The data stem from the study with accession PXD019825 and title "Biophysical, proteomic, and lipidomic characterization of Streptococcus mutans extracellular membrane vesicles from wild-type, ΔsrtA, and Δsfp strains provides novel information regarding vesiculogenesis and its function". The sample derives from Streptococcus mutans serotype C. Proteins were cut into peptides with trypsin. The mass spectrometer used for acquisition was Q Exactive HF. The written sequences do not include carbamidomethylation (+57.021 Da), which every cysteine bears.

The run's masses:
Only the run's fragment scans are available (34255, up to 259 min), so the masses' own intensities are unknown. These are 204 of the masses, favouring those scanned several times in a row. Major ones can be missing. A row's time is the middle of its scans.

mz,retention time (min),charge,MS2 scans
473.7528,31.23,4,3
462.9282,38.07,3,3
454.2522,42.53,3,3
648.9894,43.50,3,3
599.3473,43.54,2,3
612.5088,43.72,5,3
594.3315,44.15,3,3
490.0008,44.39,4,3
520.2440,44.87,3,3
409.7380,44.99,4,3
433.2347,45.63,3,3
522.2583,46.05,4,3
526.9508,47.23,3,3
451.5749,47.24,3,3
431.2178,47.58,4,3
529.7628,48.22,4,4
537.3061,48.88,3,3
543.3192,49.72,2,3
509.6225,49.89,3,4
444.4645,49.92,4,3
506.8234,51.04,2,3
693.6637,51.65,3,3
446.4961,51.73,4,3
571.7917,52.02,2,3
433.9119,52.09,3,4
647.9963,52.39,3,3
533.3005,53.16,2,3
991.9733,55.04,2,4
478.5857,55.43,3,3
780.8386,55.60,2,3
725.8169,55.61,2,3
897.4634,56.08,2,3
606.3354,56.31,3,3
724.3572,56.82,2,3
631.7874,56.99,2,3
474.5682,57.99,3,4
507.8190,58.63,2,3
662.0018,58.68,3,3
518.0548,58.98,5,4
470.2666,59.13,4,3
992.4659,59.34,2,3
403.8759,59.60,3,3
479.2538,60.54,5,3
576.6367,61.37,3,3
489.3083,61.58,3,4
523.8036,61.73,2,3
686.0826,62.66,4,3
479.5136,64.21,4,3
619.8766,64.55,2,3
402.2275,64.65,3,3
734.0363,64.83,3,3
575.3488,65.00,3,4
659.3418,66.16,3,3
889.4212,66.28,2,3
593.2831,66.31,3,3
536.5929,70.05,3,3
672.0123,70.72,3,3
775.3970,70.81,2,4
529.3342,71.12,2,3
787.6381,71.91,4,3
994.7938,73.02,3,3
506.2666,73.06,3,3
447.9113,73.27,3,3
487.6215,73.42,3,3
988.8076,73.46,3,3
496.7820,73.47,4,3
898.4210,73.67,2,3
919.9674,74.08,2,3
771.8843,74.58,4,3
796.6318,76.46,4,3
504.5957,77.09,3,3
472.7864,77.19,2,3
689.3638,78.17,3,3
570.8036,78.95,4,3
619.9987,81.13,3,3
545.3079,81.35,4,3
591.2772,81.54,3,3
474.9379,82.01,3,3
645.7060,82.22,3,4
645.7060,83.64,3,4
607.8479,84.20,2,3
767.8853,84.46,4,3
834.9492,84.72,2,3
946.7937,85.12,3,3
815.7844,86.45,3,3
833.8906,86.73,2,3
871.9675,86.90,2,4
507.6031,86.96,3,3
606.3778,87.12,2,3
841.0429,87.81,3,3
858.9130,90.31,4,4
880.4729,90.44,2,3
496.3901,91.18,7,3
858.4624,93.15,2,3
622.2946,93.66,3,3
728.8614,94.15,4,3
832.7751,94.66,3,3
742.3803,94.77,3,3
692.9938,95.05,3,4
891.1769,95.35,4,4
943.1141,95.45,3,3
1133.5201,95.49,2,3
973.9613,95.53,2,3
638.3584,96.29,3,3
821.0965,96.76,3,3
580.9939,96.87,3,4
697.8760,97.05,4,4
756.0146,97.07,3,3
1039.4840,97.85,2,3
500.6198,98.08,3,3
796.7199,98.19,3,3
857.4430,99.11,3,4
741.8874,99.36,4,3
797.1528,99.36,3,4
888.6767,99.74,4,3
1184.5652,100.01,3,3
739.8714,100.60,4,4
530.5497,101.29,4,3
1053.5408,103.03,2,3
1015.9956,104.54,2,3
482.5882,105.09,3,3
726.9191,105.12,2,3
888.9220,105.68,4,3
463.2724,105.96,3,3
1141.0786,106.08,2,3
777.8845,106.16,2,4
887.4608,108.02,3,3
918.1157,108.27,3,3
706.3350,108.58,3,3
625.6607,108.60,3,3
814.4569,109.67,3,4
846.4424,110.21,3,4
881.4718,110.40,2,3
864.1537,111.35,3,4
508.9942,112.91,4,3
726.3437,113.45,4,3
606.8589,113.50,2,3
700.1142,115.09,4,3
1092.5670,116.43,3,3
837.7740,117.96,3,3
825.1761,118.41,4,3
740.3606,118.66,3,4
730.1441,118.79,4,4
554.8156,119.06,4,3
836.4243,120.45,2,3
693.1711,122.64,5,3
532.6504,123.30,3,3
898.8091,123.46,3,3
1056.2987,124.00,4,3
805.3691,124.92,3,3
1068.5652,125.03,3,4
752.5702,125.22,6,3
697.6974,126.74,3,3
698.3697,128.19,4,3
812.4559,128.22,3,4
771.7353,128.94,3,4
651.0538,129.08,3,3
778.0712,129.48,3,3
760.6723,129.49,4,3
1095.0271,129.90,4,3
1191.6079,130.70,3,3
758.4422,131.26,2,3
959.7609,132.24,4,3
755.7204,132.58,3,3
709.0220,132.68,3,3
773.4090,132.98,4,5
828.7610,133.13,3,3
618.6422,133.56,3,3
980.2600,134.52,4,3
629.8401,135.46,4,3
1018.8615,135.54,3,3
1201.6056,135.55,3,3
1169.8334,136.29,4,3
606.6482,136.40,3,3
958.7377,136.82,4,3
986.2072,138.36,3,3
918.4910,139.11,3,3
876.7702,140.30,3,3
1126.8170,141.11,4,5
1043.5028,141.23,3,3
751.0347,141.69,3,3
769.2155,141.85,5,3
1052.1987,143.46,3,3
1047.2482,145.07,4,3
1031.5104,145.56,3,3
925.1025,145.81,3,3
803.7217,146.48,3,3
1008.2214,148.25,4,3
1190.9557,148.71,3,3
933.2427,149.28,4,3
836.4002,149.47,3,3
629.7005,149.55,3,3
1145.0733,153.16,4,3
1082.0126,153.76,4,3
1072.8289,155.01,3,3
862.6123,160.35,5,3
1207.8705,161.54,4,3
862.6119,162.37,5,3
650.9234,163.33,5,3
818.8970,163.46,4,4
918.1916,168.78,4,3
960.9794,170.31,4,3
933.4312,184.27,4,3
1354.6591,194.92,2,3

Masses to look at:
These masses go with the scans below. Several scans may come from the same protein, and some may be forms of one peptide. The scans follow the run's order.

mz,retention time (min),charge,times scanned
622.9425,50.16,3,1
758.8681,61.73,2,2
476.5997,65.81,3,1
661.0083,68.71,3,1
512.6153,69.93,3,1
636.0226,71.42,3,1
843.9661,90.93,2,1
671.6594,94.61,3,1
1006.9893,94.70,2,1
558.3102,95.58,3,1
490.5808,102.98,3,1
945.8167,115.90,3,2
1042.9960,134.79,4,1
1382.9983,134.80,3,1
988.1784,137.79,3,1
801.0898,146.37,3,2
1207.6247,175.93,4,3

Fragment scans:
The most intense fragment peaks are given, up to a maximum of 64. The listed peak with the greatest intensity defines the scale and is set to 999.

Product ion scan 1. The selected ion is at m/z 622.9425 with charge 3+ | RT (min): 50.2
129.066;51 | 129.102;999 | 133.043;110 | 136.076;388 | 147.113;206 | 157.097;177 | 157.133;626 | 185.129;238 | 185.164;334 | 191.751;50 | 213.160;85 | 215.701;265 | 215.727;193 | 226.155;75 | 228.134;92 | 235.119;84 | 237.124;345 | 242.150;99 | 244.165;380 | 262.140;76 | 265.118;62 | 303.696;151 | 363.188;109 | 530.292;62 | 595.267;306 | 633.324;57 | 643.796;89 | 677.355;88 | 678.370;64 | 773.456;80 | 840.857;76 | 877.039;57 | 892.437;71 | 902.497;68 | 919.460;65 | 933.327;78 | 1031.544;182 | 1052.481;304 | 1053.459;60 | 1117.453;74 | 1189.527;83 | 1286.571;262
Ranked matches:
- GVTYCPHCDGPLFTDK: confident
Labelled peaks: a2 129.102, Imm-C(cam) 133.043, Imm-Y 136.076, y1 147.113, b2 157.097, internal-PH 235.119, internal-TY-CO 237.124, y2 262.140, internal-TY 265.118, y3 363.188, y10++ 595.267, y11++ 643.796, y8 892.437, y9 1052.481, y10 1189.527, y11 1286.571

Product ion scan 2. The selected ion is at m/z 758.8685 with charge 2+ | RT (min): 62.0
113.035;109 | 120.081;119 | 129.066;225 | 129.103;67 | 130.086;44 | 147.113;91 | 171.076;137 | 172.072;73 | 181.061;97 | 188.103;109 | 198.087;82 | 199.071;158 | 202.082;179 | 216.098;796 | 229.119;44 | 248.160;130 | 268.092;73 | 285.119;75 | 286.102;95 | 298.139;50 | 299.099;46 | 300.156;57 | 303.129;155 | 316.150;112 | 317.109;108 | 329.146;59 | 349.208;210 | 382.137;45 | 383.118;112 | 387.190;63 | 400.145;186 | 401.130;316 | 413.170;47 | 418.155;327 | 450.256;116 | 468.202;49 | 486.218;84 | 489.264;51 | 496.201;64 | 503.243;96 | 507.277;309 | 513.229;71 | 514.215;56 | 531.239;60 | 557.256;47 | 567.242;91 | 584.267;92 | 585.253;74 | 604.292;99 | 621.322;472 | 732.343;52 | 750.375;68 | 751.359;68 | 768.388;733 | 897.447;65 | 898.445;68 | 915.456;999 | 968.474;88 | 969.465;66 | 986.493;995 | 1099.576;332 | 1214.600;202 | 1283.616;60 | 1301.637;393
Ranked matches:
- TNSDLAFFNGTTTK: confident
Labelled peaks: Imm-F 120.081, y1-H2O 129.103, y1-NH3 130.086, y1 147.113, internal-NG 172.072, a2 188.103, b2-H2O 198.087, b2-NH3 199.071, internal-NS 202.082, b2 216.098, internal-DL 229.119, y2 248.160, b3-H2O 285.119, b3-NH3 286.102, internal-SDL-H2O 298.139, internal-NSD-H2O 299.099, internal-DLA 300.156, b3 303.129, internal-SDL 316.150, internal-NSD 317.109, y3 349.208, internal-SDLA 387.190, b4-H2O 400.145, b4-NH3 401.130, b4 418.155, y4 450.256, y5-H2O 489.264, a5 503.243, y5 507.277, b5-H2O 513.229, b5-NH3 514.215, b5 531.239, b6-H2O 584.267, b6-NH3 585.253, y6-NH3 604.292, y6 621.322, y7-H2O 750.375, y7-NH3 751.359, y7 768.388, y8-H2O 897.447, y8-H2O 13C 898.445, y8 915.456, y9-H2O 968.474, y9-NH3 969.465, y9 986.493, y10 1099.576, y11 1214.600, y12-H2O 1283.616, y12 1301.637

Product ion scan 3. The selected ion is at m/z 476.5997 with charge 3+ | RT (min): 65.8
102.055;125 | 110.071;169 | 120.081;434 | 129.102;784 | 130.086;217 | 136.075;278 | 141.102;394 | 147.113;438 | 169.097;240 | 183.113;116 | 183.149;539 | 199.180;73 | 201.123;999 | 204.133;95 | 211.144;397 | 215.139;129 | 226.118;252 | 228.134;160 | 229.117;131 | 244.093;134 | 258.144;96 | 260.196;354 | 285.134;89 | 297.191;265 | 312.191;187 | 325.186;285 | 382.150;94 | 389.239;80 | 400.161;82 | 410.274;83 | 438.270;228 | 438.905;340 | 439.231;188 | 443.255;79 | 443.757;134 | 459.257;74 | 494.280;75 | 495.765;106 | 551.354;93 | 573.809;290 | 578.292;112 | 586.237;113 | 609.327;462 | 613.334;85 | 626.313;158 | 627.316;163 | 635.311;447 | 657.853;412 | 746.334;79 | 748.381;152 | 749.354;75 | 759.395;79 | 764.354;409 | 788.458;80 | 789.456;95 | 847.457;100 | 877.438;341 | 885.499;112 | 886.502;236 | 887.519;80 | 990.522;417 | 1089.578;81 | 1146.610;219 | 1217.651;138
Ranked matches:
- IPAGVLLEGPPGTGK + a sodium ion in place of a proton (+21.982 Da) (site open): fairly confident
Labelled peaks: y1-H2O 129.102, y1-NH3 130.086, y1 147.113, a2 183.149, y2 204.133, b2 211.144, internal-PAG 226.118, internal-AGV 228.134, internal-PAGV 325.186, a5 410.274, b5 438.270, y14+++ 438.905, y5 459.257, y10++ 495.765, b6 551.354, y12++ 573.809, y13++ 609.327, y7 613.334, y14++ 657.853, y8 764.354, y9 877.438, y10 990.522, y12 1146.610, y13 1217.651

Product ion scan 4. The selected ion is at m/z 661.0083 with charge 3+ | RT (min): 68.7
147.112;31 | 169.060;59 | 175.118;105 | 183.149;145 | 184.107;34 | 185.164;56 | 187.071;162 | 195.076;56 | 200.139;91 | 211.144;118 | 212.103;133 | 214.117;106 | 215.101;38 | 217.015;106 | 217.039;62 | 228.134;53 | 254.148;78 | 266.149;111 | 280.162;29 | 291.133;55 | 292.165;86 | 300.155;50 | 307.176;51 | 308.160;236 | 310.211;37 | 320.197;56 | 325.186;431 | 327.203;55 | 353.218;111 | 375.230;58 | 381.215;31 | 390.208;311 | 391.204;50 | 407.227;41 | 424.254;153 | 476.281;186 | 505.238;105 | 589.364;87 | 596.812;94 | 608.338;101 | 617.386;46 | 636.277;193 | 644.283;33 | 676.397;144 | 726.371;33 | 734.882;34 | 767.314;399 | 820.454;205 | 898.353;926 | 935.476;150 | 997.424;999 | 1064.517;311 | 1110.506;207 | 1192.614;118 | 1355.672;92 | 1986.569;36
Ranked matches:
- EGLVNLYKEDGSSLTVRT: fairly confident
Labelled peaks: b2-H2O 169.060, b2 187.071, b3 300.155, internal-LVN 327.203, y3 375.230, b4-H2O 381.215, y4 476.281, y5 589.364, y11++ 596.812, b6-H2O 608.338, y6 676.397, y13-NH3++ 726.371, y13++ 734.882, y8 820.454, y9 935.476, y10 1064.517, y11 1192.614, y12 1355.672
Likely interfering peptide: NPIVMMMDSGAR, charge 2, m/z 661.31; its peaks: y1 175.118, b2 212.103, b3 325.186, y4 390.208, b4 424.254, y5 505.238, y6 636.277, y7 767.314, y8 898.353, y9 997.424, y10 1110.506

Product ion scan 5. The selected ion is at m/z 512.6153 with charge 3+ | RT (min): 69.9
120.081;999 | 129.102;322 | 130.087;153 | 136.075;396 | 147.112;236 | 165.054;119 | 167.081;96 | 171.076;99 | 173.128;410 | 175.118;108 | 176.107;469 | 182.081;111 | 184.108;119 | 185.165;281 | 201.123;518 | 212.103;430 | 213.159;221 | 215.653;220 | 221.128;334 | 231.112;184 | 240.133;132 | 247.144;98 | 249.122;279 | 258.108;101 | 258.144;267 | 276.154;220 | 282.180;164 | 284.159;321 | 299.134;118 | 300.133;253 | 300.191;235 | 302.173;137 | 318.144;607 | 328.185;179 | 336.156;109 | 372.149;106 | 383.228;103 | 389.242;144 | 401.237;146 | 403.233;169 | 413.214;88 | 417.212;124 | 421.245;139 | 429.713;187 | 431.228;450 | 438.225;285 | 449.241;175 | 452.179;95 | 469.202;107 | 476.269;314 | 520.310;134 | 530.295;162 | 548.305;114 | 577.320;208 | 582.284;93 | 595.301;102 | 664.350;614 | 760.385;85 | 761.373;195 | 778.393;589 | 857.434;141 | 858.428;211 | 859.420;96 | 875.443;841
Ranked matches:
- FTSIVLPNSTSIEK: confident
Labelled peaks: Imm-F 120.081, y1-H2O 129.102, y1-NH3 130.087, y1 147.112, internal-SI-CO 173.128, internal-PN-CO 184.108, internal-IV-CO 185.165, internal-SI 201.123, internal-PN 212.103, internal-IV 213.159, a2 221.128, b2-H2O 231.112, b2 249.122, y2-H2O 258.144, y2 276.154, internal-SIV-H2O 282.180, internal-TSI-H2O 284.159, internal-PNS 299.134, internal-SIV 300.191, internal-TSI 302.173, b3-H2O 318.144, b3 336.156, y3 389.242, internal-TSIV 401.237, a4 421.245, y8-NH3++ 429.713, b4-H2O 431.228, y8++ 438.225, b4 449.241, y4 476.269, a5 520.310, b5-H2O 530.295, b5 548.305, y5 577.320, y6 664.350, y7-H2O 760.385, y7-NH3 761.373, y7 778.393, y8-H2O 857.434, y8-NH3 858.428, y8 875.443

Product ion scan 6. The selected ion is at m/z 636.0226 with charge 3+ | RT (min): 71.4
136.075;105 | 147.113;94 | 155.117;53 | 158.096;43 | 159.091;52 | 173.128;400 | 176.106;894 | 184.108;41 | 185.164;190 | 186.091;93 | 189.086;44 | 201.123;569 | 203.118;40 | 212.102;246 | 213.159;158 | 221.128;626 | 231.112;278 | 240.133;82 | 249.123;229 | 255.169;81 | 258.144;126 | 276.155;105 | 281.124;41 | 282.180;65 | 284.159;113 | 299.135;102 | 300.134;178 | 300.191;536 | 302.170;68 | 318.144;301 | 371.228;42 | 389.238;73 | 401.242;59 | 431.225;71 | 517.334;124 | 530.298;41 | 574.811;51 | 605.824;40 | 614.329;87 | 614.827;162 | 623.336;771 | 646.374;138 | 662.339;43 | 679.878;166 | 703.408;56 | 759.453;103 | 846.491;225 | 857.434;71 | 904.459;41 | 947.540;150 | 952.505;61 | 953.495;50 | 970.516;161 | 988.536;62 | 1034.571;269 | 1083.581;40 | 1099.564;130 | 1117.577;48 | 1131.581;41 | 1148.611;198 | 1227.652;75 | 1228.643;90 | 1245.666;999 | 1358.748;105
Compared with scan 5, this peptide measures about 370.22 Da heavier. The peaks in common include that scan's b2, y1, y2 and y3. Shifted by that mass: scan 5's y4 to 846.491 (y7 here), y5 to 947.540 (y8 here), y6 to 1034.571 (y9 here), y7 to 1148.611 (y10 here), y8 to 1245.666 (y11 here).
Ranked matches:
- FTSIVLPNSTSIEKIEK: confident
Labelled peaks: y1 147.113, internal-SI-CO 173.128, internal-PN-CO 184.108, internal-IV-CO 185.164, internal-TS 189.086, internal-SI 201.123, internal-PN 212.102, internal-IV 213.159, a2 221.128, b2-H2O 231.112, b2 249.123, y2-H2O 258.144, y2 276.155, internal-PNS-H2O 281.124, internal-SIV-H2O 282.180, internal-TSI-H2O 284.159, internal-PNS 299.135, internal-SIV 300.191, internal-TSI 302.170, b3-H2O 318.144, y3-H2O 371.228, y3 389.238, b4-H2O 431.225, y4 517.334, b5-H2O 530.298, y10++ 574.811, y11-H2O++ 614.329, y11-NH3++ 614.827, y11++ 623.336, y5 646.374, y12++ 679.878, y6 759.453, y7 846.491, y8 947.540, y9 1034.571, y10-NH3 1131.581, y10 1148.611, y11-H2O 1227.652, y11-NH3 1228.643, y11 1245.666, y12 1358.748

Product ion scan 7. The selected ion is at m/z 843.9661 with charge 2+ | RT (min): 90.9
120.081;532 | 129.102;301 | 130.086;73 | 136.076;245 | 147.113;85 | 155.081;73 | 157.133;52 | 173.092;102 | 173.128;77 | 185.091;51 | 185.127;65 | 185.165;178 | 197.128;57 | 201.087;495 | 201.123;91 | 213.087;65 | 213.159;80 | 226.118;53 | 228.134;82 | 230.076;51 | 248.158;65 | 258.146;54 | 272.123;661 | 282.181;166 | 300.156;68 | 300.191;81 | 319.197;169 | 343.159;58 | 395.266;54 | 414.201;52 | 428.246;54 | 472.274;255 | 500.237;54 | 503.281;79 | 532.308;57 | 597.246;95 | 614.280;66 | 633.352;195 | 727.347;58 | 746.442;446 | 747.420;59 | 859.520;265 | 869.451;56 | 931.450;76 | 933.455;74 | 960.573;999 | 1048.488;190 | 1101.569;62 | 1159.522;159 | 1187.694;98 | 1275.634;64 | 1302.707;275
Ranked matches:
- AEALDNITILTNVATK: confident
Labelled peaks: y1-H2O 129.102, y1-NH3 130.086, y1 147.113, internal-AL-CO 157.133, a2 173.092, internal-AL 185.127, b2 201.087, internal-NI 228.134, internal-DN 230.076, y2 248.158, b3 272.123, internal-ALD 300.156, y3 319.197, internal-LDN 343.159, internal-LTNV 428.246, y9-NH3++ 472.274, b5 500.237, y5 532.308, b6-NH3 597.246, b6 614.280, y6 633.352, y7 746.442, y8 859.520, y9 960.573, y11 1187.694, y12 1302.707

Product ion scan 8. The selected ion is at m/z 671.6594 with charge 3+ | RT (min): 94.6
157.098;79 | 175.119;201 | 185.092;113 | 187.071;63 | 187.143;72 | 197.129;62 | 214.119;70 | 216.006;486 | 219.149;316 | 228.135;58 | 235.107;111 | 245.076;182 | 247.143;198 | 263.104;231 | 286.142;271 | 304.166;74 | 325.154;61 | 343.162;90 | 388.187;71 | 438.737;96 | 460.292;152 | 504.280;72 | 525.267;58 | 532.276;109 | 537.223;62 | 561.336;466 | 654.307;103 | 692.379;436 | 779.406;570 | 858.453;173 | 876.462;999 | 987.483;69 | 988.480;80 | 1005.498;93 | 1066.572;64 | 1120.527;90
Ranked matches:
- FVGEVVDFDEPSMTATIR: confident
Labelled peaks: internal-VG 157.098, y1 175.119, internal-PS 185.092, internal-GE 187.071, a2 219.149, internal-DF-CO 235.107, internal-DE 245.076, b2 247.143, internal-DF 263.104, internal-VGE 286.142, b3 304.166, y8++ 438.737, y4 460.292, a5 504.280, b5 532.276, y5 561.336, y6 692.379, y7 779.406, y8-H2O 858.453, y8 876.462, y9-H2O 987.483, y9-NH3 988.480, y9 1005.498, y10 1120.527

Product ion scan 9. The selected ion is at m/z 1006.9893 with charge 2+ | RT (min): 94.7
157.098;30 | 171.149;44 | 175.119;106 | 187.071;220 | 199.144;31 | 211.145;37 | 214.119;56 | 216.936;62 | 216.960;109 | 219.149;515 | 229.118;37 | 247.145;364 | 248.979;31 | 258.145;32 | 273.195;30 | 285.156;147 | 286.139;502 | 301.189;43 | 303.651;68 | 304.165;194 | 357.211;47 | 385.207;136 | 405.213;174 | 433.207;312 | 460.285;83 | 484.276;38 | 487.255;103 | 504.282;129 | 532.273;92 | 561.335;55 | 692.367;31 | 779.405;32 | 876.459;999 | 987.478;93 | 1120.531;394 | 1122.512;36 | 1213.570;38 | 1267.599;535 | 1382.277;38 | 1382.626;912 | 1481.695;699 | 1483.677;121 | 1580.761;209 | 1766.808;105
Same neutral mass as scan 8, at another charge and at about the same time. Recurring here: scan 8's b5, y1, y4, y5, y6, y7, y8 and y10.
Ranked matches:
- FVGEVVDFDEPSMTATIR: confident
Labelled peaks: internal-VG 157.098, internal-VV-CO 171.149, y1 175.119, internal-GE 187.071, internal-VV 199.144, a2 219.149, internal-EV 229.118, b2 247.145, internal-VGE 286.139, b3 304.165, internal-VGEV 385.207, a4 405.213, b4 433.207, y4 460.285, a5 504.282, b5 532.273, y5 561.335, y6 692.367, y7 779.405, y8 876.459, y9-H2O 987.478, y10 1120.531, y11 1267.599, y12 1382.626, y13 1481.695, y14 1580.761, y16 1766.808

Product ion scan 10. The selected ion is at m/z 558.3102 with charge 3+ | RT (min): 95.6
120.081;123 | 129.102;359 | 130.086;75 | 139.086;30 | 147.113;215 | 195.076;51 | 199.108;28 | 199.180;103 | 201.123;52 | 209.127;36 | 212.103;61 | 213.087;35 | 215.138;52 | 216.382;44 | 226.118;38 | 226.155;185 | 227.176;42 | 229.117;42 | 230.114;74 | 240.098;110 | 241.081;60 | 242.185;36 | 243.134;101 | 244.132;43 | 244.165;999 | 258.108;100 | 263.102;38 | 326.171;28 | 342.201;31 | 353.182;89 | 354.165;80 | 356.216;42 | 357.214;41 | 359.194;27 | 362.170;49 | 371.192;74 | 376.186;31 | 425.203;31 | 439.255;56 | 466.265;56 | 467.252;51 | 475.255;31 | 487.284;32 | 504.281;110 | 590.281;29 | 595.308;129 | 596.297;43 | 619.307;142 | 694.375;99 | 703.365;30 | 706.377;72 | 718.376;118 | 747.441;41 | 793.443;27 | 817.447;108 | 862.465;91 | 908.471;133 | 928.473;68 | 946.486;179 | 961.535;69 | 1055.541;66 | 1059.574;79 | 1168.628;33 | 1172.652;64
Ranked matches:
- QELIEVVDFLKDPK: confident
Labelled peaks: Imm-F 120.081, y1-H2O 129.102, y1-NH3 130.086, y1 147.113, internal-LI-CO 199.180, internal-EV-CO 201.123, internal-DP 213.087, internal-EL-CO 215.138, y2-H2O 226.155, internal-LI 227.176, internal-EV 229.117, a2 230.114, b2-H2O 240.098, b2-NH3 241.081, internal-LK 242.185, internal-EL 243.134, y2 244.165, b2 258.108, internal-DF 263.102, internal-IEV 342.201, b3-H2O 353.182, b3-NH3 354.165, internal-ELI 356.216, internal-LKD 357.214, y3 359.194, internal-VDF 362.170, b3 371.192, internal-DFL 376.186, b4-H2O 466.265, b4-NH3 467.252, internal-VDFL 475.255, y4 487.284, internal-DFLK 504.281, b5-H2O 595.308, b5-NH3 596.297, b6-H2O 694.375, b12-H2O++ 706.377, y6 747.441, b7-H2O 793.443, y7 862.465, b8-H2O 908.471, y8 961.535, b9-H2O 1055.541, b10-H2O 1168.628

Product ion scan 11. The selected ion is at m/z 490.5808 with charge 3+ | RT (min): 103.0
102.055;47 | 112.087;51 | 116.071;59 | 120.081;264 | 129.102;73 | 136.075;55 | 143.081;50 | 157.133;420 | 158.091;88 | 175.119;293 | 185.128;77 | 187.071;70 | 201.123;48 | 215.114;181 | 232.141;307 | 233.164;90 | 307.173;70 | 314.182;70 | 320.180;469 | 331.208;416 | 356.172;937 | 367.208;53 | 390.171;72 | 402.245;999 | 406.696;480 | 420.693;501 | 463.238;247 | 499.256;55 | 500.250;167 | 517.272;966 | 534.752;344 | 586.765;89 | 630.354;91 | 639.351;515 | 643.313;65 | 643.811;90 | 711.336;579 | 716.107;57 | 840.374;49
Ranked matches:
- AIIFIDEIDAVGR with a calcium ion in place of two protons (+37.947 Da); the site is not settled: fairly confident
Labelled peaks: Imm-E 102.055, Imm-R-NH3 112.087, Imm-F 120.081, a2 157.133, y1-NH3 158.091, y1 175.119, b2 185.128, internal-DA 187.071, y2-NH3 215.114, y2 232.141, y3-NH3 314.182, y3 331.208, y4 402.245, y5-H2O 499.256, y5-NH3 500.250, y5 517.272, y10++ 586.765, y6 630.354, y11++ 643.313, y11++ 13C 643.811, b6 711.336, b7 840.374

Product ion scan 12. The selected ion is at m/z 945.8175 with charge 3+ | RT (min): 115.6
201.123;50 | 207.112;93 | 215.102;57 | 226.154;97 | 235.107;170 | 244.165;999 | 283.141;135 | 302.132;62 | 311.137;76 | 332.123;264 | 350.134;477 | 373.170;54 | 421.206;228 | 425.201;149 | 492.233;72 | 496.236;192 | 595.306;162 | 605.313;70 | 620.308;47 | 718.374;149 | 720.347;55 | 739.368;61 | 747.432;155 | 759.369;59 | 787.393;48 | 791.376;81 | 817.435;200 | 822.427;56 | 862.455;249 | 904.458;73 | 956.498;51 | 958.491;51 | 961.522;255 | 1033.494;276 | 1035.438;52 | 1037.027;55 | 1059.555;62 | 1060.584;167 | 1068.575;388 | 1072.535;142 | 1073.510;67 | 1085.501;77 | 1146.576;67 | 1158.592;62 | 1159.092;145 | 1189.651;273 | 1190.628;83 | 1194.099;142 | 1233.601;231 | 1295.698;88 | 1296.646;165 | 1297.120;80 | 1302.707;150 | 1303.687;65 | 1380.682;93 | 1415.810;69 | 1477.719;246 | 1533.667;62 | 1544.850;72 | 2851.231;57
Compared with scan 10, the neutral mass is about 1162.52 Da heavier. Recurring here: that scan's y2, y6, y7 and y8.
Ranked matches:
- FSDVAGAEEEKQELIEVVDFLKDPK: confident
Labelled peaks: a2 207.112, internal-DV 215.102, y2-H2O 226.154, b2 235.107, y2 244.165, internal-SDV 302.132, b3-H2O 332.123, b3 350.134, internal-SDVA 373.170, y6 747.432, y7 862.455, y8 961.522, b10 1035.438, y9 1060.584, y20++ 1158.592, y20++ 13C 1159.092, y10 1189.651, y21++ 1194.099, b23++ 1296.646, y11 1302.707, y12 1415.810, y13 1544.850

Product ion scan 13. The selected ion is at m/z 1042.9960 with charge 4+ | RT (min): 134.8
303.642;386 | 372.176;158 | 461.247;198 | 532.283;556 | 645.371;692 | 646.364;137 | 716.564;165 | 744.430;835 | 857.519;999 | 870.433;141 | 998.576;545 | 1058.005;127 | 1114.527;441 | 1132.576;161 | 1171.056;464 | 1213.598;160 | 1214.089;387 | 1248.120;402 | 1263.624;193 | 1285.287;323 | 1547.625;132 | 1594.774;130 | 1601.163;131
Ranked matches:
- GAGMGGGNDEREQTLNQLLIEMDGFEGNENIIVIAATNR, carrying a sodium ion in place of a proton (+21.982 Da) at an undetermined site: tentative
Labelled peaks: y4 461.247, y5 532.283, y6 645.371, y7 744.430, y8 857.519, y16++ 870.433, y19++ 1058.005, y20++ 1114.527, y21++ 1171.056

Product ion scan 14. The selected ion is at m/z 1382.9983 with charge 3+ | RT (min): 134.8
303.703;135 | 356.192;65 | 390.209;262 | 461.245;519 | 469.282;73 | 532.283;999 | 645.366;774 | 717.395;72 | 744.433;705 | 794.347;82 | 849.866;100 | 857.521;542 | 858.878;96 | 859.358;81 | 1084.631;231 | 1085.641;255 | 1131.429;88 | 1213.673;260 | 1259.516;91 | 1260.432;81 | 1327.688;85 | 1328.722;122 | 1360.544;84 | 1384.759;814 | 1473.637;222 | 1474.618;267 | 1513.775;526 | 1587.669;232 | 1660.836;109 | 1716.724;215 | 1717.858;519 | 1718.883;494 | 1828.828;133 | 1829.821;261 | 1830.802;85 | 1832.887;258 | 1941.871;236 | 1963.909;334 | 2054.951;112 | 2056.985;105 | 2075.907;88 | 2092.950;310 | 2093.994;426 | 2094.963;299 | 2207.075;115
Ranked matches:
- GAGMGGGNDEREQTLNQLLIEMDGFEGNENIIVIAATNR: confident
Labelled peaks: internal-LNQ 356.192, y3 390.209, y4 461.245, y5 532.283, y6 645.366, y7 744.433, b16++ 794.347, b17-NH3++ 849.866, y8 857.521, y10 1084.631, y10 13C 1085.641, b12 1131.429, y11 1213.673, b13 1259.516, b14 1360.544, y13 1384.759, b15 1473.637, y14 1513.775, b16 1587.669, y15 1660.836, y16 1717.858, b18 1828.828, b18 13C 1829.821, y17 1832.887, b19 1941.871

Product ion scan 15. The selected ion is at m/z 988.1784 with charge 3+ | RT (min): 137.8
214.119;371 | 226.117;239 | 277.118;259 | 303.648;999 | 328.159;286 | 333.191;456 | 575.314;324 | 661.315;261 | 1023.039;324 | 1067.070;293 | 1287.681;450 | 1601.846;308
Ranked matches:
- AAVNAYLESPQAFEAIKQDLIDELWK: tentative
Labelled peaks: y2 333.191, y4 575.314, y10 1287.681

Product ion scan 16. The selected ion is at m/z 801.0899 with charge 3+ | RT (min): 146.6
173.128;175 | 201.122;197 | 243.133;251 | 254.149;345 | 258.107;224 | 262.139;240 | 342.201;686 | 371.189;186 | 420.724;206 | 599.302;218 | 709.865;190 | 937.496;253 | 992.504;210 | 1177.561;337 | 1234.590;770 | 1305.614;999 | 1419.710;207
Ranked matches:
- ASIEQLLDLIAGPLKEDAFDDK: tentative
Labelled peaks: internal-SI-CO 173.128, internal-SI 201.122, internal-IE 243.133, b3-H2O 254.149, internal-EQ 258.107, y2 262.139, internal-LLD 342.201, internal-IEQ 371.189, y13++ 709.865, y18-NH3++ 992.504, y10 1177.561, y11 1234.590, y12 1305.614

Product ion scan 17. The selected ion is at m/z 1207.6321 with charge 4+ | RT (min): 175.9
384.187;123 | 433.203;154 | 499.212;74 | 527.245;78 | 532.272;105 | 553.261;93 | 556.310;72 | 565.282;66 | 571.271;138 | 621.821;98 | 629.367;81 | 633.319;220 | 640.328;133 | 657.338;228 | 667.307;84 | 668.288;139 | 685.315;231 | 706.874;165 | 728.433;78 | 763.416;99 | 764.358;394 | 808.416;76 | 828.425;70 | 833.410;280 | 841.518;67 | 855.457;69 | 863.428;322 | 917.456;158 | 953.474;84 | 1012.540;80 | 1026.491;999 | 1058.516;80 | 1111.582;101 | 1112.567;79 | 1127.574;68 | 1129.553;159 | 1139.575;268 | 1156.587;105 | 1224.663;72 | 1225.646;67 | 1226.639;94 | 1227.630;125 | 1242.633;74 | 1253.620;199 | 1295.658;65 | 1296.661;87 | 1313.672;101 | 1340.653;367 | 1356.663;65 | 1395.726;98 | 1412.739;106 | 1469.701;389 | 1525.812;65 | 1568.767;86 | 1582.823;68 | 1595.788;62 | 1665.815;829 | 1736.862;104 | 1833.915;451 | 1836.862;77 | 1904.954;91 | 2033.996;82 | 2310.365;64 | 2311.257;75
Ranked matches: none found

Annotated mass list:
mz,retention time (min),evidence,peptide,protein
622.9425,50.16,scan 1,GVTYCPHCDGPLFTDK,ahpF
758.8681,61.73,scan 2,TNSDLAFFNGTTTK,ftsH
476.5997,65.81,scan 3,IPAGVLLEGPPGTGK with a sodium ion in place of a proton (+21.982 Da) (unlocalised),ftsH
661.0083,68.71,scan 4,EGLVNLYKEDGSSLTVRT,Collagenase (Q6DUC7)
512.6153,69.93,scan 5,FTSIVLPNSTSIEK,ftsH
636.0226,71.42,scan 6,FTSIVLPNSTSIEKIEK,ftsH
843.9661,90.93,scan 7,AEALDNITILTNVATK,ahpF
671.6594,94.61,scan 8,FVGEVVDFDEPSMTATIR,Collagenase (Q6DUC7)
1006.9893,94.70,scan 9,FVGEVVDFDEPSMTATIR,Collagenase (Q6DUC7)
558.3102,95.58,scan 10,QELIEVVDFLKDPK,ftsH
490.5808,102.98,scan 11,AIIFIDEIDAVGR with a calcium ion in place of two protons (+37.947 Da) (unlocalised),ftsH
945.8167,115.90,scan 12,FSDVAGAEEEKQELIEVVDFLKDPK,ftsH
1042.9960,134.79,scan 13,"GAGMGGGNDEREQTLNQLLIEMDGFEGNENIIVIAATNR, carrying a sodium ion in place of a proton (+21.982 Da) at an undetermined site (only a guess)","ftsH, if the peptide is right"
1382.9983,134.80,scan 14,GAGMGGGNDEREQTLNQLLIEMDGFEGNENIIVIAATNR,ftsH
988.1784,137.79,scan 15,AAVNAYLESPQAFEAIKQDLIDELWK (uncertain),"Collagenase (Q6DUC7), if the peptide is right"
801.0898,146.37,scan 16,ASIEQLLDLIAGPLKEDAFDDK (uncertain),"a variant or close relative of ahpF, if the peptide is right"
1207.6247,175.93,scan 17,unassigned,-

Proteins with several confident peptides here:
- Scans 1 and 7: 2 peptides of Alkyl hydroperoxide reductase subunit F (ahpF, A0AAX1K4L4). These scans cover residues 333-348 and 392-407 of its 510 residues. Scan 16 may belong here too.
- Scans 2, 3, 5, 6, 10, 11, 12 and 14: 8 peptides of ATP-dependent zinc metalloprotease FtsH (ftsH, Q8DWM7). These scans cover residues 81-94, 98-114, 185-209, 218-232, 280-292 and 295-333 of its 656 residues. Scan 13 may belong here too.
- Scans 4, 8 and 9: 2 peptides of Collagenase (Q6DUC7). These scans cover residues 329-346 and 411-428 of its 428 residues. Scan 15 may belong here too.